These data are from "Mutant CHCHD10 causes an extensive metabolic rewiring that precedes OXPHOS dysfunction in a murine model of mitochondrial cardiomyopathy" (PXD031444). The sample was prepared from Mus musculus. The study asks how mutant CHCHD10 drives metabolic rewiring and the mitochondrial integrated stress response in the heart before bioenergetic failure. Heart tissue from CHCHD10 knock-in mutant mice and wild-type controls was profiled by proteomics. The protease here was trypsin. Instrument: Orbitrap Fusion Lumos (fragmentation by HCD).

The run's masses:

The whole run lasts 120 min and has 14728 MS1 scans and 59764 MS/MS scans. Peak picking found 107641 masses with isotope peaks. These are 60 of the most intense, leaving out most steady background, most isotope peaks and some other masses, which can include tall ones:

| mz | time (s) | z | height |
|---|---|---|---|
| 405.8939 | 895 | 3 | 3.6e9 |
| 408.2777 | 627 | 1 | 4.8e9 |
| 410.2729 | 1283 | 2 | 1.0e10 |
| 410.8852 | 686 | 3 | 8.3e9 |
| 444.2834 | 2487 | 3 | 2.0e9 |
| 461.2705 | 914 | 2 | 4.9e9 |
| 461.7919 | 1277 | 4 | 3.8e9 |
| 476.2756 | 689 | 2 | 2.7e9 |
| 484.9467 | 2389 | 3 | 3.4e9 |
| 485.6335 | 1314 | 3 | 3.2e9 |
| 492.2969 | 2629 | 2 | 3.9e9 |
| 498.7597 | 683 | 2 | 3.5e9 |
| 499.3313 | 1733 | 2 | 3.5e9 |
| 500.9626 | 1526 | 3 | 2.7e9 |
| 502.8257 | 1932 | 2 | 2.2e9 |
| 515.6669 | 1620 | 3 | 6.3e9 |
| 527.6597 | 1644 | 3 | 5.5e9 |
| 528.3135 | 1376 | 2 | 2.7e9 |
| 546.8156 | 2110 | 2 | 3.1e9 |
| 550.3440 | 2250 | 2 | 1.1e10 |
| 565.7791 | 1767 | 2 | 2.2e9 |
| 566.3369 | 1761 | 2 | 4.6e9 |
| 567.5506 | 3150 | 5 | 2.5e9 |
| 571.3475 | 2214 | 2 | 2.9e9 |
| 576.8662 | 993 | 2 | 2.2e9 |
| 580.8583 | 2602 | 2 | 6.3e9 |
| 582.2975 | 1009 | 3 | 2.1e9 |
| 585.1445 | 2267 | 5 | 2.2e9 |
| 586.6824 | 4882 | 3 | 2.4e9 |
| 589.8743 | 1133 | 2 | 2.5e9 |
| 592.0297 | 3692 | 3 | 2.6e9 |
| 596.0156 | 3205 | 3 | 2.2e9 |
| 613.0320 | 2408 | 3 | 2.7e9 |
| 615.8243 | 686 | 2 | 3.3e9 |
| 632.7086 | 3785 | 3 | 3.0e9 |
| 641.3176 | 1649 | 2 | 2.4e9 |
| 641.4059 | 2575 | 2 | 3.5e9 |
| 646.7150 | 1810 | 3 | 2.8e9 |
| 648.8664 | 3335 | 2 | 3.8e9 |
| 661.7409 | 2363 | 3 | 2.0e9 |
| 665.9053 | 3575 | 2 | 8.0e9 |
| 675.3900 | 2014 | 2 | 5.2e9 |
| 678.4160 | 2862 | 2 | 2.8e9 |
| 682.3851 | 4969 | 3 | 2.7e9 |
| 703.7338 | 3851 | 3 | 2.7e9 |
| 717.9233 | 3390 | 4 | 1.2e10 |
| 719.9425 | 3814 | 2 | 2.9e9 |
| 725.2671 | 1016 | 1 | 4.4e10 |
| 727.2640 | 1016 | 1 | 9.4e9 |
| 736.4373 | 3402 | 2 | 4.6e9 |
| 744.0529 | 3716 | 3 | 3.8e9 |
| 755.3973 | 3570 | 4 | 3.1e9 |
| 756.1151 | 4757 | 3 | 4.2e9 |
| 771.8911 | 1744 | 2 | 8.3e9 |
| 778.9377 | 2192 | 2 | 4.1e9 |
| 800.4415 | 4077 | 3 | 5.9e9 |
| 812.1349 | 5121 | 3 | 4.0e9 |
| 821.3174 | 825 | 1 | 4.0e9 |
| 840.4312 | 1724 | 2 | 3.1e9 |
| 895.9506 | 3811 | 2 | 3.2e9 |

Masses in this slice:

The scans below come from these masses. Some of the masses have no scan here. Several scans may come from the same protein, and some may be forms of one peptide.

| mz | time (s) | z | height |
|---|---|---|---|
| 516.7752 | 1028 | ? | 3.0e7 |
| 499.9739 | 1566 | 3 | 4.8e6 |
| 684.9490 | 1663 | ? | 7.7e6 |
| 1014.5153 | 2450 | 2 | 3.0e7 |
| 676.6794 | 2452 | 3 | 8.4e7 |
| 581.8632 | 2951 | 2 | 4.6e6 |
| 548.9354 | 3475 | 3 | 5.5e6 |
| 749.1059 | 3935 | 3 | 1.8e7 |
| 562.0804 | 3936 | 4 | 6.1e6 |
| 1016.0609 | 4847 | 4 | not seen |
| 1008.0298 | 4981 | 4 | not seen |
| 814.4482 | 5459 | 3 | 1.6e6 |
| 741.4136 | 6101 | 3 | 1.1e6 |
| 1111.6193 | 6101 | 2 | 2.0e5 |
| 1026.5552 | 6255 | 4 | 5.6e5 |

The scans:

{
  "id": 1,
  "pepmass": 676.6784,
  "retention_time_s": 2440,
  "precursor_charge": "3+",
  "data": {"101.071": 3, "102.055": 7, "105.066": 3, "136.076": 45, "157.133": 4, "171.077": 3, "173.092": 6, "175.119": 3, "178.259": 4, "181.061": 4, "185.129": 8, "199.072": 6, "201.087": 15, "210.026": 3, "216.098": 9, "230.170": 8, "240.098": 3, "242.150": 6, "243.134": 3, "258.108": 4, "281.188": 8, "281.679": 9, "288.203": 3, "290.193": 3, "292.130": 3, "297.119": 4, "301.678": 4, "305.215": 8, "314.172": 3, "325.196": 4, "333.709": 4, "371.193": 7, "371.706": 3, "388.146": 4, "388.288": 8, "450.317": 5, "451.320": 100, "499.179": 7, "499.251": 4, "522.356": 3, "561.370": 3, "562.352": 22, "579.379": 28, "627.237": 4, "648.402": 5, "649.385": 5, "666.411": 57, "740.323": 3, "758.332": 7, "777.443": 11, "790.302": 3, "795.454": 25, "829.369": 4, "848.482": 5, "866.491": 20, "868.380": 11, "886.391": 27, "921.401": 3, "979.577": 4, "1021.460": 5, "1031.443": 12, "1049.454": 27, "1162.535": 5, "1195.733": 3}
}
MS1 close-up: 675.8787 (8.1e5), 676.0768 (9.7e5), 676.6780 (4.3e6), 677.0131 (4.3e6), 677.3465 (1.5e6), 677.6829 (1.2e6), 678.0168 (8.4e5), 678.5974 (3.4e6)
Top hit: AGLEQGSDAGYLAESQK[+304.2071] - firm
Marked peaks: 451.320 y1; 666.411 y3; 136.076 imm Y; 579.379 y2; 1049.454 b11; 886.391 b10; 795.454 y4; 562.352 y2-NH3; 866.491 y5; 201.087 internal AE; 1031.443 b11-H2O; 868.380 b10-H2O; 777.443 y4-H2O; 281.679 y2-NH3^2+; 216.098 internal SQ; 305.215 tag ion; 185.129 internal LA; 102.055 imm E; 371.193 b4; 758.332 b8; 173.092 internal AE-CO; 242.150 b3; 648.402 y3-H2O; 1162.535 b12; 649.385 y3-NH3; 848.482 y5-H2O; 1021.460 a11; 325.196 y3-NH3^2+; 157.133 internal LA-CO; 388.146 internal QGSD; 499.251 b5; 333.709 y3^2+; 979.577 y6; 829.369 b9; 258.108 internal EQ; 243.134 internal LE; 290.193 y2^2+; 101.071 a2; 561.370 y2-H2O; 240.098 internal EQ-H2O; 740.323 b8-H2O; 314.172 internal LAE; 292.130 internal AGY

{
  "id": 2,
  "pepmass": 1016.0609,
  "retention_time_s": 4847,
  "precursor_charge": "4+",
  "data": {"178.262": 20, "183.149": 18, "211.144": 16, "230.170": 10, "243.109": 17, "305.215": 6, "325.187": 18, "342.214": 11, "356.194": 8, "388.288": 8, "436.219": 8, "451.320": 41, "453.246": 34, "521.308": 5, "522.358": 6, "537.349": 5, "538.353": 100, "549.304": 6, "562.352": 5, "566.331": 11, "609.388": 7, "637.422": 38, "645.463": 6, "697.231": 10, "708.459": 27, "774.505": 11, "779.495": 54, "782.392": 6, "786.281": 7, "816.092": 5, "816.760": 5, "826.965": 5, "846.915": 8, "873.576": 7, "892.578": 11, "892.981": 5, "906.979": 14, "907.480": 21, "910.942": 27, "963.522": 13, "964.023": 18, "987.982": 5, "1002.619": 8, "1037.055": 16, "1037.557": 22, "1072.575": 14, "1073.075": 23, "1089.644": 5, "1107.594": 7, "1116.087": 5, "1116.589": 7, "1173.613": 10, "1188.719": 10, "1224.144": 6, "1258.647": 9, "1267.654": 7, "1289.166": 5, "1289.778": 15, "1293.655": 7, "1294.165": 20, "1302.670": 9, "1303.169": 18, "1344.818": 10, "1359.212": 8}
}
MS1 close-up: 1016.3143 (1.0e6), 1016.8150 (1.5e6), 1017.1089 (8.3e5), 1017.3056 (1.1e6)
Top hit: VLK[+304.2071]EVESVTPEHC[+57.0215]IFASNTSALPINQIAAVSK[+304.2071] - firm
Marked peaks: 538.353 y2; 779.495 y5; 451.320 y1; 637.422 y3; 453.246 internal PINQ; 708.459 y4; 1073.075 b16^2+ iso1; 1037.557 b15^2+ iso1; 907.480 b13^2+ iso1; 1294.165 b21-NH3^2+; 183.149 internal LP-CO; 325.187 internal PIN; 964.023 b14^2+ iso1; 1303.169 b21^2+ iso1; 243.109 internal NQ; 211.144 internal LP; 1037.055 b15^2+; 906.979 b13^2+; 1072.575 b16^2+; 963.522 b14^2+; 774.505 b4; 892.578 y6; 566.331 internal PINQI; 1188.719 b8; 1344.818 y10; 1258.647 b20-NH3^2+; 1302.670 b21^2+; 1359.212 b22^2+; 1002.619 b6; 356.194 internal INQ; 1116.589 b17^2+ iso1; 873.576 b5; 1293.655 b21-H2O^2+; 645.463 b3; 305.215 tag ion; 816.092 b19^3+; 826.965 b12^2+; 562.352 internal K[+304.2071]E; 1116.087 b17^2+; 1089.644 b7

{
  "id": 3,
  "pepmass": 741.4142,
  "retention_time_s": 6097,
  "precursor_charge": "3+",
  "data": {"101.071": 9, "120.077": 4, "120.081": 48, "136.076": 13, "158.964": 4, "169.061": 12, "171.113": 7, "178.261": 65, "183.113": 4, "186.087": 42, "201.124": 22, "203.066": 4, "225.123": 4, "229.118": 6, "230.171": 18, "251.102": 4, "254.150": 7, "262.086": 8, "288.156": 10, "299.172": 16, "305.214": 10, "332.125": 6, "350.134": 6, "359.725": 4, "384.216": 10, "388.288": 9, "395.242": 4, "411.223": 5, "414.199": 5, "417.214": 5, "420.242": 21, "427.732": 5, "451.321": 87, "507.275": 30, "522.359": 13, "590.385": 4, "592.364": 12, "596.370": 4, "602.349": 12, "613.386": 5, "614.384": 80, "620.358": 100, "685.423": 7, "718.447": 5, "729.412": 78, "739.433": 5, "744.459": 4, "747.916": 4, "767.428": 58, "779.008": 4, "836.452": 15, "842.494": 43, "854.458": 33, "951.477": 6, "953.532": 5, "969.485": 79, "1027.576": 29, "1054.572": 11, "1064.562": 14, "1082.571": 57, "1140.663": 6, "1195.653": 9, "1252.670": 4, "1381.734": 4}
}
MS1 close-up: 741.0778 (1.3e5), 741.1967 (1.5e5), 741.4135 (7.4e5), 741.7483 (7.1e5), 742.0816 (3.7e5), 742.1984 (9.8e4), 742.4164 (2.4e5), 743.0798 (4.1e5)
Top hit: [+304.2071]-DSIFSN[+0.9840]LIGQLDYK[+304.2071] - firm
Marked peaks: 620.358 b3; 451.321 y1; 614.384 y2; 969.485 b6; 729.412 y3; 767.428 b4; 1082.571 b7; 120.081 imm F; 842.494 y4; 186.087 internal GQ; 854.458 b5; 507.275 b2; 1027.576 y6; 201.124 internal SI; 420.242 b1; 299.172 internal IGQ; 836.452 b5-H2O; 1064.562 b7-H2O; 136.076 imm Y; 592.364 a3; 602.349 b3-H2O; 1054.572 a7; 305.214 tag ion; 1195.653 b8; 101.071 imm Q; 171.113 internal IG; 229.118 internal N[+0.9840]L; 332.125 internal FSN[+0.9840]-H2O; 350.134 internal FSN[+0.9840]; 1140.663 y7; 951.477 b6-H2O; 739.433 a4; 414.199 internal GQLD; 953.532 y5-NH3; 1252.670 b9; 203.066 internal SN[+0.9840]; 183.113 internal SI-H2O; 596.370 y2-H2O

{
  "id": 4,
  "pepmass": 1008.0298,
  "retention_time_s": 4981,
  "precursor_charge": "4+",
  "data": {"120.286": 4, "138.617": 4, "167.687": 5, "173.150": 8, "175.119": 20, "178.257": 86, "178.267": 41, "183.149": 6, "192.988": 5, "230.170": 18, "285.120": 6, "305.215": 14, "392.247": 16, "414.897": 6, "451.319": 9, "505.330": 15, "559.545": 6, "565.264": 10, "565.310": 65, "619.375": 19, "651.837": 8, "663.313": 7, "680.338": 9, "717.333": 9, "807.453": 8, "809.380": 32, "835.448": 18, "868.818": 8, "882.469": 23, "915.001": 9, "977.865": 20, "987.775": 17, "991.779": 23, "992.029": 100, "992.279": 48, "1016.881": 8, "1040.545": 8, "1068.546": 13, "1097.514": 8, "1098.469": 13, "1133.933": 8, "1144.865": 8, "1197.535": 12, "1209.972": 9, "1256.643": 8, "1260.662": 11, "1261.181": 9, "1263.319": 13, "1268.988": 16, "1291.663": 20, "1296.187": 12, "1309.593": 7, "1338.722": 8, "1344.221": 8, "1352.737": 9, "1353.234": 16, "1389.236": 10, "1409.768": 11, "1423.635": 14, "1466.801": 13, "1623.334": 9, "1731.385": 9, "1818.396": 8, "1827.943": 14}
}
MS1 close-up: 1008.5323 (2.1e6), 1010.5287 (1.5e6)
Top hit: [+304.2071]-SLNSEM[+15.9949]DNILANLRLPAK[+304.2071]PEVSSDEDVQYR selected as M+1 - fair; alternatively [+304.2071]-SLNSEM[+15.9949]DN[+0.9840]ILANLRLPAK[+304.2071]PEVSSDEDVQYR - speculative; alternatively [+304.2071]-SLNSEM[+15.9949]DNILAN[+0.9840]LRLPAK[+304.2071]PEVSSDEDVQYR - speculative
A deamidated peptide is hard to tell from a heavier isotope of the unmodified one.
Marked peaks for the leading candidate: 992.029 parent-CH4SO^4+ iso1; 565.310 y4; 992.279 parent-CH4SO^4+ iso2; 809.380 y6; 991.779 parent-CH4SO^4+; 977.865 y23^3+; 175.119 y1; 619.375 b3; 835.448 b5; 392.247 b1; 1353.234 y21^2+ iso1; 505.330 b2; 305.215 tag ion; 1423.635 y12; 1098.469 y9; 1197.535 y10; 1296.187 y20^2+; 1260.662 y19^2+; 680.338 y5; 1352.737 y21^2+; 807.453 a5; 1344.221 y21-NH3^2+; 1097.514 b7; 663.313 y5-NH3

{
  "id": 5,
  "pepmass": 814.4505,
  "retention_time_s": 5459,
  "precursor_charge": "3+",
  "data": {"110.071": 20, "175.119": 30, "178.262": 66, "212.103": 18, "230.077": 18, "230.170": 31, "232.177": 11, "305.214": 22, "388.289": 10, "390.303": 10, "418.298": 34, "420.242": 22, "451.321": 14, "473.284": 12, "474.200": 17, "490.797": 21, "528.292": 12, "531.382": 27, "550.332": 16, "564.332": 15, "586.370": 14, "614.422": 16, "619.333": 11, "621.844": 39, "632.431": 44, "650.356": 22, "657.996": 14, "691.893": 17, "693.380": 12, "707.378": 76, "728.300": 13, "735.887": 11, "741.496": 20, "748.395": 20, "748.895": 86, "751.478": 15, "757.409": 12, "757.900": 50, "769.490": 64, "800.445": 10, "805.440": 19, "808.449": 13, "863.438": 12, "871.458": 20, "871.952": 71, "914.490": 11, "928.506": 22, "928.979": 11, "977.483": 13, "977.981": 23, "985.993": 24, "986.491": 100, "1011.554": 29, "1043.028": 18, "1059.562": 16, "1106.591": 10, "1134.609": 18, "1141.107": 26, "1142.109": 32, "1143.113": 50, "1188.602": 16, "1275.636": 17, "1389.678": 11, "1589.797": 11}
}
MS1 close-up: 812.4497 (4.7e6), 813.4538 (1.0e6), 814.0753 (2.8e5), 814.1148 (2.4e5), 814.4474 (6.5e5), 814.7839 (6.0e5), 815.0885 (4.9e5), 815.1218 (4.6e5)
Top hit: [+304.2071]-N[+0.9840]K[+304.2071]SLNSEMDNILANLR - firm
Marked peaks: 748.895 b8-NH3^2+; 871.952 b10^2+; 175.119 y1; 1011.554 y15^2+; 305.214 tag ion; 420.242 b1; 474.200 internal MDNI; 691.893 b7^2+; 1275.636 y11; 1059.562 y9; 1188.602 y10; 586.370 y5; 808.449 parent-H2O^3+; 863.438 b10-NH3^2+; 757.409 b8^2+; 473.284 y4; 1589.797 y14; 1389.678 y12

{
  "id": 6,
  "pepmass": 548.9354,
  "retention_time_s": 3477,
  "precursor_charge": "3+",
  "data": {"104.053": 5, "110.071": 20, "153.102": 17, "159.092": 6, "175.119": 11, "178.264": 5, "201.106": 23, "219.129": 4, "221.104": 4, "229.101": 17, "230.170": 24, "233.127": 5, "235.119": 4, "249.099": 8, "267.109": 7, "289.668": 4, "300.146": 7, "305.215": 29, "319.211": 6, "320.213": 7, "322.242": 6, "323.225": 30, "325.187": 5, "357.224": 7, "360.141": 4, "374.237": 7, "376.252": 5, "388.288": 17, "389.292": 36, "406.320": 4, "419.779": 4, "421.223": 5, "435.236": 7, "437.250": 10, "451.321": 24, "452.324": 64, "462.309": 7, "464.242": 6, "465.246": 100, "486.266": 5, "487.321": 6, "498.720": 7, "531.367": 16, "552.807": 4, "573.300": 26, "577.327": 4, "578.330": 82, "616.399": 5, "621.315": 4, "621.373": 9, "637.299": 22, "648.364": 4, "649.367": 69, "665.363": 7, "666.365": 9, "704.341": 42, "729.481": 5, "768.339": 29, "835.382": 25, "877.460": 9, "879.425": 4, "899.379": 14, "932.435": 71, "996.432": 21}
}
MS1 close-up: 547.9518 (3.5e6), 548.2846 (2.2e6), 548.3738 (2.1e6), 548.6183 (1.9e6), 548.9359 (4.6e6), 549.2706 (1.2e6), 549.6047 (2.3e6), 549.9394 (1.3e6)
Top hit: [+304.2071]-C[+57.0215]LAPMMSEVM[+15.9949]R - firm
Marked peaks: 465.246 b1; 578.330 b2; 932.435 y8-CH4SO; 649.367 b3; 704.341 y6-CH4SO; 305.215 tag ion; 768.339 y6; 573.300 y5-CH4SO; 835.382 y7-CH4SO; 637.299 y5; 996.432 y8; 899.379 y7; 175.119 y1; 437.250 a1; 621.373 a3; 877.460 b5; 357.224 y3-CH4SO; 498.720 y8^2+; 104.053 imm M; 421.223 y3; 486.266 y4-CH4SO; 360.141 internal PMM

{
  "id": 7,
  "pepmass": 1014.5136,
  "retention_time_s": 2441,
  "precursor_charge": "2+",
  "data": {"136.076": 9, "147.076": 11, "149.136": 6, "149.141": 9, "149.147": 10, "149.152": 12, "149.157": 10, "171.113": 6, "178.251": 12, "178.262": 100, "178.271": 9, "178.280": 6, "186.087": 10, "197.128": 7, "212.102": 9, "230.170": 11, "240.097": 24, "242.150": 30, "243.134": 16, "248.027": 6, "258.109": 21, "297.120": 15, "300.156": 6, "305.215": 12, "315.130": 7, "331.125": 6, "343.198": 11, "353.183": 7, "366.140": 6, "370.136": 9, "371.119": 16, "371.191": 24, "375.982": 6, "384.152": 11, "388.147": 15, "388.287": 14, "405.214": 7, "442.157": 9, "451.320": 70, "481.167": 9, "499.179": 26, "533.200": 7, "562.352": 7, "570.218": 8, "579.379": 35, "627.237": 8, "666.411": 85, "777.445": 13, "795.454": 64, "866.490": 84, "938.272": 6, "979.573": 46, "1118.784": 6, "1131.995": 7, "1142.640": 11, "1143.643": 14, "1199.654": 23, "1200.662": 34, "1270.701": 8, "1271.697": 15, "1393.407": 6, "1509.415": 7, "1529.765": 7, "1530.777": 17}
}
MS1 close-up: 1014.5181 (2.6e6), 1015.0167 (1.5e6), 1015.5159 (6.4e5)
Same neutral mass as scan 1, in a different charge state and at about the same time. Shared peaks include scan 1's b3, b4, y1, y2, y3, y4, y5 and y6.
Top hit: AGLEQGSDAGYLAESQK[+304.2071] - firm
Marked peaks: 666.411 y3; 866.490 y5; 451.320 y1; 795.454 y4; 979.573 y6; 579.379 y2; 1200.662 y8 iso1; 242.150 b3; 240.097 internal EQ-H2O; 371.191 b4; 1199.654 y8; 258.109 internal EQ; 243.134 internal LE; 297.120 internal EQG-H2O; 388.147 internal QGSD; 1143.643 y7 iso1; 777.445 y4-H2O; 305.215 tag ion; 1142.640 y7; 343.198 a4; 186.087 internal QG; 136.076 imm Y; 1270.701 y9; 1529.765 y12; 353.183 b4-H2O; 315.130 internal EQG; 562.352 y2-NH3; 405.214 internal AGYL; 331.125 internal GSDA; 171.113 internal GL; 300.156 internal GLE

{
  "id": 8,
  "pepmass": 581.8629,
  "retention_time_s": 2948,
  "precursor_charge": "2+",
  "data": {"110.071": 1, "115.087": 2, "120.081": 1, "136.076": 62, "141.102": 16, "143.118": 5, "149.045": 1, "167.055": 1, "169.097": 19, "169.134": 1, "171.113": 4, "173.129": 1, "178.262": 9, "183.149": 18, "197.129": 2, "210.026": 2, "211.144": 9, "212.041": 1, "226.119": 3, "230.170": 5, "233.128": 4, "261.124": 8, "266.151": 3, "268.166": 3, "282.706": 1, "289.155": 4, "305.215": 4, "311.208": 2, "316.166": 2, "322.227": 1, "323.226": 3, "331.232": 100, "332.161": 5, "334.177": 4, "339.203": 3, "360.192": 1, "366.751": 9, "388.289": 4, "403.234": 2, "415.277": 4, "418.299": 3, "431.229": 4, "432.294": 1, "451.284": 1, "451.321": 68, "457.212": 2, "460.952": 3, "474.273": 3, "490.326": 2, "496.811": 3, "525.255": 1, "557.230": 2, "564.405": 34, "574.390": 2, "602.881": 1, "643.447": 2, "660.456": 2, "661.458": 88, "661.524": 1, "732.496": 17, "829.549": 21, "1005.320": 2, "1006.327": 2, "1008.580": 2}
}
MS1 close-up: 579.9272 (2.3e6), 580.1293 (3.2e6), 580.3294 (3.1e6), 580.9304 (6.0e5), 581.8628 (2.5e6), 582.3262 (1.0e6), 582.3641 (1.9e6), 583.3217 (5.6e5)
Top hit: GLYPAPLK[+304.2071] - firm
Marked peaks: 661.458 y3; 451.321 y1; 136.076 imm Y; 564.405 y2; 829.549 y5; 169.097 internal PA; 183.149 internal PL-CO; 732.496 y4; 141.102 internal PA-CO; 366.751 y4^2+; 211.144 internal PL; 261.124 internal YP; 143.118 a2; 332.161 internal YPA; 415.277 y5^2+; 305.215 tag ion; 431.229 b4; 171.113 b2; 334.177 b3; 233.128 internal YP-CO; 266.151 internal PAP; 496.811 y6^2+; 316.166 b3-H2O; 403.234 a4; 643.447 y3-H2O

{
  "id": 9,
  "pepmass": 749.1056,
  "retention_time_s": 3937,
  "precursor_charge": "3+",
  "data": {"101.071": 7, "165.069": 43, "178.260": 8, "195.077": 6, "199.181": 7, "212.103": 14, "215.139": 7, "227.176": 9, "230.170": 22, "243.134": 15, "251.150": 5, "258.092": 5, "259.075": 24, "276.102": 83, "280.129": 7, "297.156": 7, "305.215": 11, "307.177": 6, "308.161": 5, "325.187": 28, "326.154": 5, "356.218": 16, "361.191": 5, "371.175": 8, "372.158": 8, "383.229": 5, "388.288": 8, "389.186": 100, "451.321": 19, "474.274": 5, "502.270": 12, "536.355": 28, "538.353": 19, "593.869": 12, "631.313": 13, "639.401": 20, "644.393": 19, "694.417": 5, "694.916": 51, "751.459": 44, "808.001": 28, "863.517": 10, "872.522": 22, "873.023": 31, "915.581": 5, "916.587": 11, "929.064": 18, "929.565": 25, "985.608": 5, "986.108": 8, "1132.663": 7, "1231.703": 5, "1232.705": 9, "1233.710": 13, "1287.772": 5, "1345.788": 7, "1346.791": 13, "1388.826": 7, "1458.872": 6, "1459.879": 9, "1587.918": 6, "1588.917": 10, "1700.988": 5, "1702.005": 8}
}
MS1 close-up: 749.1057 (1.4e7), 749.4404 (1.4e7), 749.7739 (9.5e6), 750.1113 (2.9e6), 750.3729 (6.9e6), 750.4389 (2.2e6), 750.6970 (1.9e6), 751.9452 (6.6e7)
Top hit: M[+15.9949]QLLEIITTDK[+304.2071]TSK[+304.2071] - firm
Marked peaks: 389.186 b3; 276.102 b2; 694.916 y7^2+; 751.459 y8^2+; 873.023 y10^2+ iso1; 808.001 y9^2+; 536.355 y4^2+; 325.187 b3-CH4SO; 929.565 y11^2+ iso1; 259.075 b2-NH3; 872.522 y10^2+; 639.401 y3; 451.321 y1; 538.353 y2; 644.393 y6^2+; 929.064 y11^2+; 356.218 internal LLE; 243.134 internal LE; 212.103 b2-CH4SO; 631.313 b5; 502.270 b4; 593.869 y5^2+; 305.215 tag ion; 863.517 y10-H2O^2+; 227.176 internal LL; 372.158 b3-NH3; 986.108 y12^2+ iso1; 371.175 b3-H2O; 101.071 imm Q; 215.139 internal IT; 1388.826 y7; 199.181 internal LL-CO; 1287.772 y6; 361.191 a3; 258.092 b2-H2O; 474.274 a4; 985.608 y12^2+

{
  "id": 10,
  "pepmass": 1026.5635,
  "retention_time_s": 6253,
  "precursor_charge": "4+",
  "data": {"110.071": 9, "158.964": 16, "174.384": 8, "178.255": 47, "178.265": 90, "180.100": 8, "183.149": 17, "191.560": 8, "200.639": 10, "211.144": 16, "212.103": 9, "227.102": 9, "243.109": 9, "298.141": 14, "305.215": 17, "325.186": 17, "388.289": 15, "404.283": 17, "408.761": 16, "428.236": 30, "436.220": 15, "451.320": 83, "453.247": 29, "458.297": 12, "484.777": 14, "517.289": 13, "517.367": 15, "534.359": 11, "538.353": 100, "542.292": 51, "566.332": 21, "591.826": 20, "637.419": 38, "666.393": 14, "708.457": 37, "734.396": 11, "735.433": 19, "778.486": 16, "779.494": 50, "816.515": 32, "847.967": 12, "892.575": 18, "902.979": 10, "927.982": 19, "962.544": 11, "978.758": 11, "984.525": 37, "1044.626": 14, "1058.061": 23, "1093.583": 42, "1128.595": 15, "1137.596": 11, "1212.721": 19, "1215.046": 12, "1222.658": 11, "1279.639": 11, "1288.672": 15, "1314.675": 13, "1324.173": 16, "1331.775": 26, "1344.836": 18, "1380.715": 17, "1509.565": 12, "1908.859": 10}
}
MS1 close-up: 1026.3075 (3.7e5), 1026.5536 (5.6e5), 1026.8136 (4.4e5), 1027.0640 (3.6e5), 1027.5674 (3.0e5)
Relative to scan 2, the neutral mass is about 42.01 Da heavier. Recurring here: scan 2's y1, y2, y3, y4, y5 and y6. Shifted by that mass, divided by the ion's charge: scan 2's b4 to 816.515, b6 to 1044.626, b12^2+ to 847.967, b13^2+ to 927.982, b14^2+ to 984.525.
Top hit: [+304.2071]-VLK[+42.0106]EVESVTPEHC[+57.0215]IFASNTSALPINQIAAVSK[+304.2071] - tentative
Marked peaks: 538.353 y2; 451.320 y1; 779.494 y5; 1093.583 b16^2+; 637.419 y3; 984.525 b14^2+; 708.457 y4; 816.515 b4; 453.247 internal PINQ; 1331.775 b9; 1058.061 b15^2+; 566.332 b7^2+; 927.982 b13^2+; 1212.721 b8-H2O; 892.575 y6; 404.283 b1; 305.215 tag ion; 325.186 internal PIN; 183.149 internal LP-CO; 211.144 internal LP; 408.761 b4^2+; 517.367 b2; 666.393 b9^2+; 1044.626 b6; 1314.675 b21-H2O^2+; 458.297 b5^2+; 847.967 b12^2+; 1279.639 b20-NH3^2+; 110.071 imm H; 243.109 internal NQ; 227.102 internal PE

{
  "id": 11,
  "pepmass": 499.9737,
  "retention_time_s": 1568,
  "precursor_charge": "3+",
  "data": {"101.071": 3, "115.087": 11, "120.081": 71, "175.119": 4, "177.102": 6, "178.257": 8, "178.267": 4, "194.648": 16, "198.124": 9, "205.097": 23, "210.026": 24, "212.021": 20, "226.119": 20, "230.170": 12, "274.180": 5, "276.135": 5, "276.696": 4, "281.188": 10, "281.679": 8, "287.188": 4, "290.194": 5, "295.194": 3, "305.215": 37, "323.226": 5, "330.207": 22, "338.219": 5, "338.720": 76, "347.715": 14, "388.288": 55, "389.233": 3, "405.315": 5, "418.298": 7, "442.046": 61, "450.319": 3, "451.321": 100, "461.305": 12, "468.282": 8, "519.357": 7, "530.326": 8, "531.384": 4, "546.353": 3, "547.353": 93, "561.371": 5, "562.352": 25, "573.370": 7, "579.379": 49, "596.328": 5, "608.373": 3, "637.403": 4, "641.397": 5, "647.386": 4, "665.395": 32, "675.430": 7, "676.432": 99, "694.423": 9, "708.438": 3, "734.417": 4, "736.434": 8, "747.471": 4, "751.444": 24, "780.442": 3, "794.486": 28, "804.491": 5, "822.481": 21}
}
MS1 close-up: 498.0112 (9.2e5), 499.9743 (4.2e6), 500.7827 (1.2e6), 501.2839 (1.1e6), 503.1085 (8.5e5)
Top hit: NK[+304.2071]FGAPQK[+304.2071] - firm
Marked peaks: 451.321 y1; 676.432 y3; 547.353 b2; 338.720 y3^2+; 120.081 imm F; 579.379 y2; 305.215 tag ion; 794.486 a5; 562.352 y2-NH3; 751.444 b4; 205.097 internal FG; 330.207 y3-NH3^2+; 822.481 b5; 226.119 internal PQ; 347.715 b3^2+; 198.124 internal PQ-CO; 694.423 b3; 530.326 b2-NH3; 281.679 y2-NH3^2+; 519.357 a2; 177.102 internal FG-CO; 561.371 y2-H2O; 274.180 b2^2+; 804.491 y5; 276.135 internal FGA; 290.194 y2^2+; 637.403 internal K[+304.2071]FG; 747.471 y4; 734.417 b4-NH3; 101.071 imm Q; 708.438 internal K[+304.2071]FGA

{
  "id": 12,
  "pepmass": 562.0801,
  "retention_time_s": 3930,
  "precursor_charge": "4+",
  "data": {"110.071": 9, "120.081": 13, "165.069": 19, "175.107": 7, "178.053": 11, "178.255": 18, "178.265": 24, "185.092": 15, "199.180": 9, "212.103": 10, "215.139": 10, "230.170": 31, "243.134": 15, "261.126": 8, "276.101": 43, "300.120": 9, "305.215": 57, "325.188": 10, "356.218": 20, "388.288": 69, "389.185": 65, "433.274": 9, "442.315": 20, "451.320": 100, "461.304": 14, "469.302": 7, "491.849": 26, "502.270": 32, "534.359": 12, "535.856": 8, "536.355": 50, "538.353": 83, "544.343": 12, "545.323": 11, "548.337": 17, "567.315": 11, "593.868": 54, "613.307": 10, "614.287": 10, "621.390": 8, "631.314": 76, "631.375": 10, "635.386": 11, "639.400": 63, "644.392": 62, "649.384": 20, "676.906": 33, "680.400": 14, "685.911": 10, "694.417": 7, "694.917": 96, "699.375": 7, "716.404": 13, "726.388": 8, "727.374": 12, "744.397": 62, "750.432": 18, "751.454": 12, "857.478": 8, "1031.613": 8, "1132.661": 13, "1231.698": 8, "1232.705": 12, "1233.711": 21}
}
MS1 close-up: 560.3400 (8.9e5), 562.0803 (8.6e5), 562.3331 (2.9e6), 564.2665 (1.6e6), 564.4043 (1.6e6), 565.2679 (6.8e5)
The same neutral mass as scan 9, at another charge and at about the same time. Shared peaks include that scan's y1, y2, y3, y4^2+, y5^2+, y6^2+, y7^2+ and y8^2+.
Top hit: M[+15.9949]QLLEIITTDK[+304.2071]TSK[+304.2071] - firm
Marked peaks: 451.320 y1; 694.917 y7^2+; 538.353 y2; 631.314 b5; 389.185 b3; 639.400 y3; 644.392 y6^2+; 744.397 b6; 305.215 tag ion; 593.868 y5^2+; 536.355 y4^2+; 276.101 b2; 502.270 b4; 649.384 internal TDK[+304.2071]; 356.218 internal LLE; 750.432 internal TTDK[+304.2071]; 548.337 internal DK[+304.2071]; 243.134 internal LE; 680.400 b6-CH4SO; 716.404 a6; 727.374 b6-NH3; 534.359 internal K[+304.2071]T; 751.454 y8^2+; 567.315 b5-CH4SO; 635.386 y6-H2O^2+; 215.139 internal IT; 631.375 internal TDK[+304.2071]-H2O; 685.911 y7-H2O^2+; 325.188 b3-CH4SO; 613.307 b5-H2O; 614.287 b5-NH3; 212.103 b2-CH4SO; 857.478 b7; 621.390 y3-H2O; 726.388 b6-H2O; 469.302 internal LLEI

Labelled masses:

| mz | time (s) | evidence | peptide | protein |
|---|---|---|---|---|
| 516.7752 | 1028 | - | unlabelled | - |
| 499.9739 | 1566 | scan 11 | NK[+304.2071]FGAPQK[+304.2071] | Hadha |
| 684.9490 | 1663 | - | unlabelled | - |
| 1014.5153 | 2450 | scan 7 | AGLEQGSDAGYLAESQK[+304.2071] | Hadha |
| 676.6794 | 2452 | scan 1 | AGLEQGSDAGYLAESQK[+304.2071] | Hadha |
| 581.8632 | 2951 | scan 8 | GLYPAPLK[+304.2071] | Hadha |
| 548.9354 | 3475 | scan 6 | [+304.2071]-C[+57.0215]LAPMMSEVM[+15.9949]R | Hadha |
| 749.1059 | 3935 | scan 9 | M[+15.9949]QLLEIITTDK[+304.2071]TSK[+304.2071] | Hadha |
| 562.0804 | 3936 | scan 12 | M[+15.9949]QLLEIITTDK[+304.2071]TSK[+304.2071] | Hadha |
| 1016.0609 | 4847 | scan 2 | VLK[+304.2071]EVESVTPEHC[+57.0215]IFASNTSALPINQIAAVSK[+304.2071] | Hadha |
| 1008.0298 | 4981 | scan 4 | [+304.2071]-SLNSEM[+15.9949]DNILANLRLPAK[+304.2071]PEVSSDEDVQYR selected as M+1 (uncertain) | Hadha |
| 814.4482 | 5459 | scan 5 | [+304.2071]-N[+0.9840]K[+304.2071]SLNSEMDNILANLR | Hadha |
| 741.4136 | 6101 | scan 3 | [+304.2071]-DSIFSN[+0.9840]LIGQLDYK[+304.2071] | Hadha |
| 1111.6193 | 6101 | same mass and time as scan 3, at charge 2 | [+304.2071]-DSIFSN[+0.9840]LIGQLDYK[+304.2071] | Hadha |
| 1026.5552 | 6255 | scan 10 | [+304.2071]-VLK[+42.0106]EVESVTPEHC[+57.0215]IFASNTSALPINQIAAVSK[+304.2071] (uncertain) | Hadha, if the peptide is right |

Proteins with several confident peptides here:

- Scans 1, 2, 3, 4, 5, 6, 7, 8, 9, 11 and 12: 9 peptides of Trifunctional enzyme subunit alpha, mitochondrial (Hadha, Q8BMS1). These scans cover residues 296-303, 310-326, 352-359, 423-436, 458-489, 506-519, 550-560 and 645-676 of its 763 residues. Scan 10 may belong here too.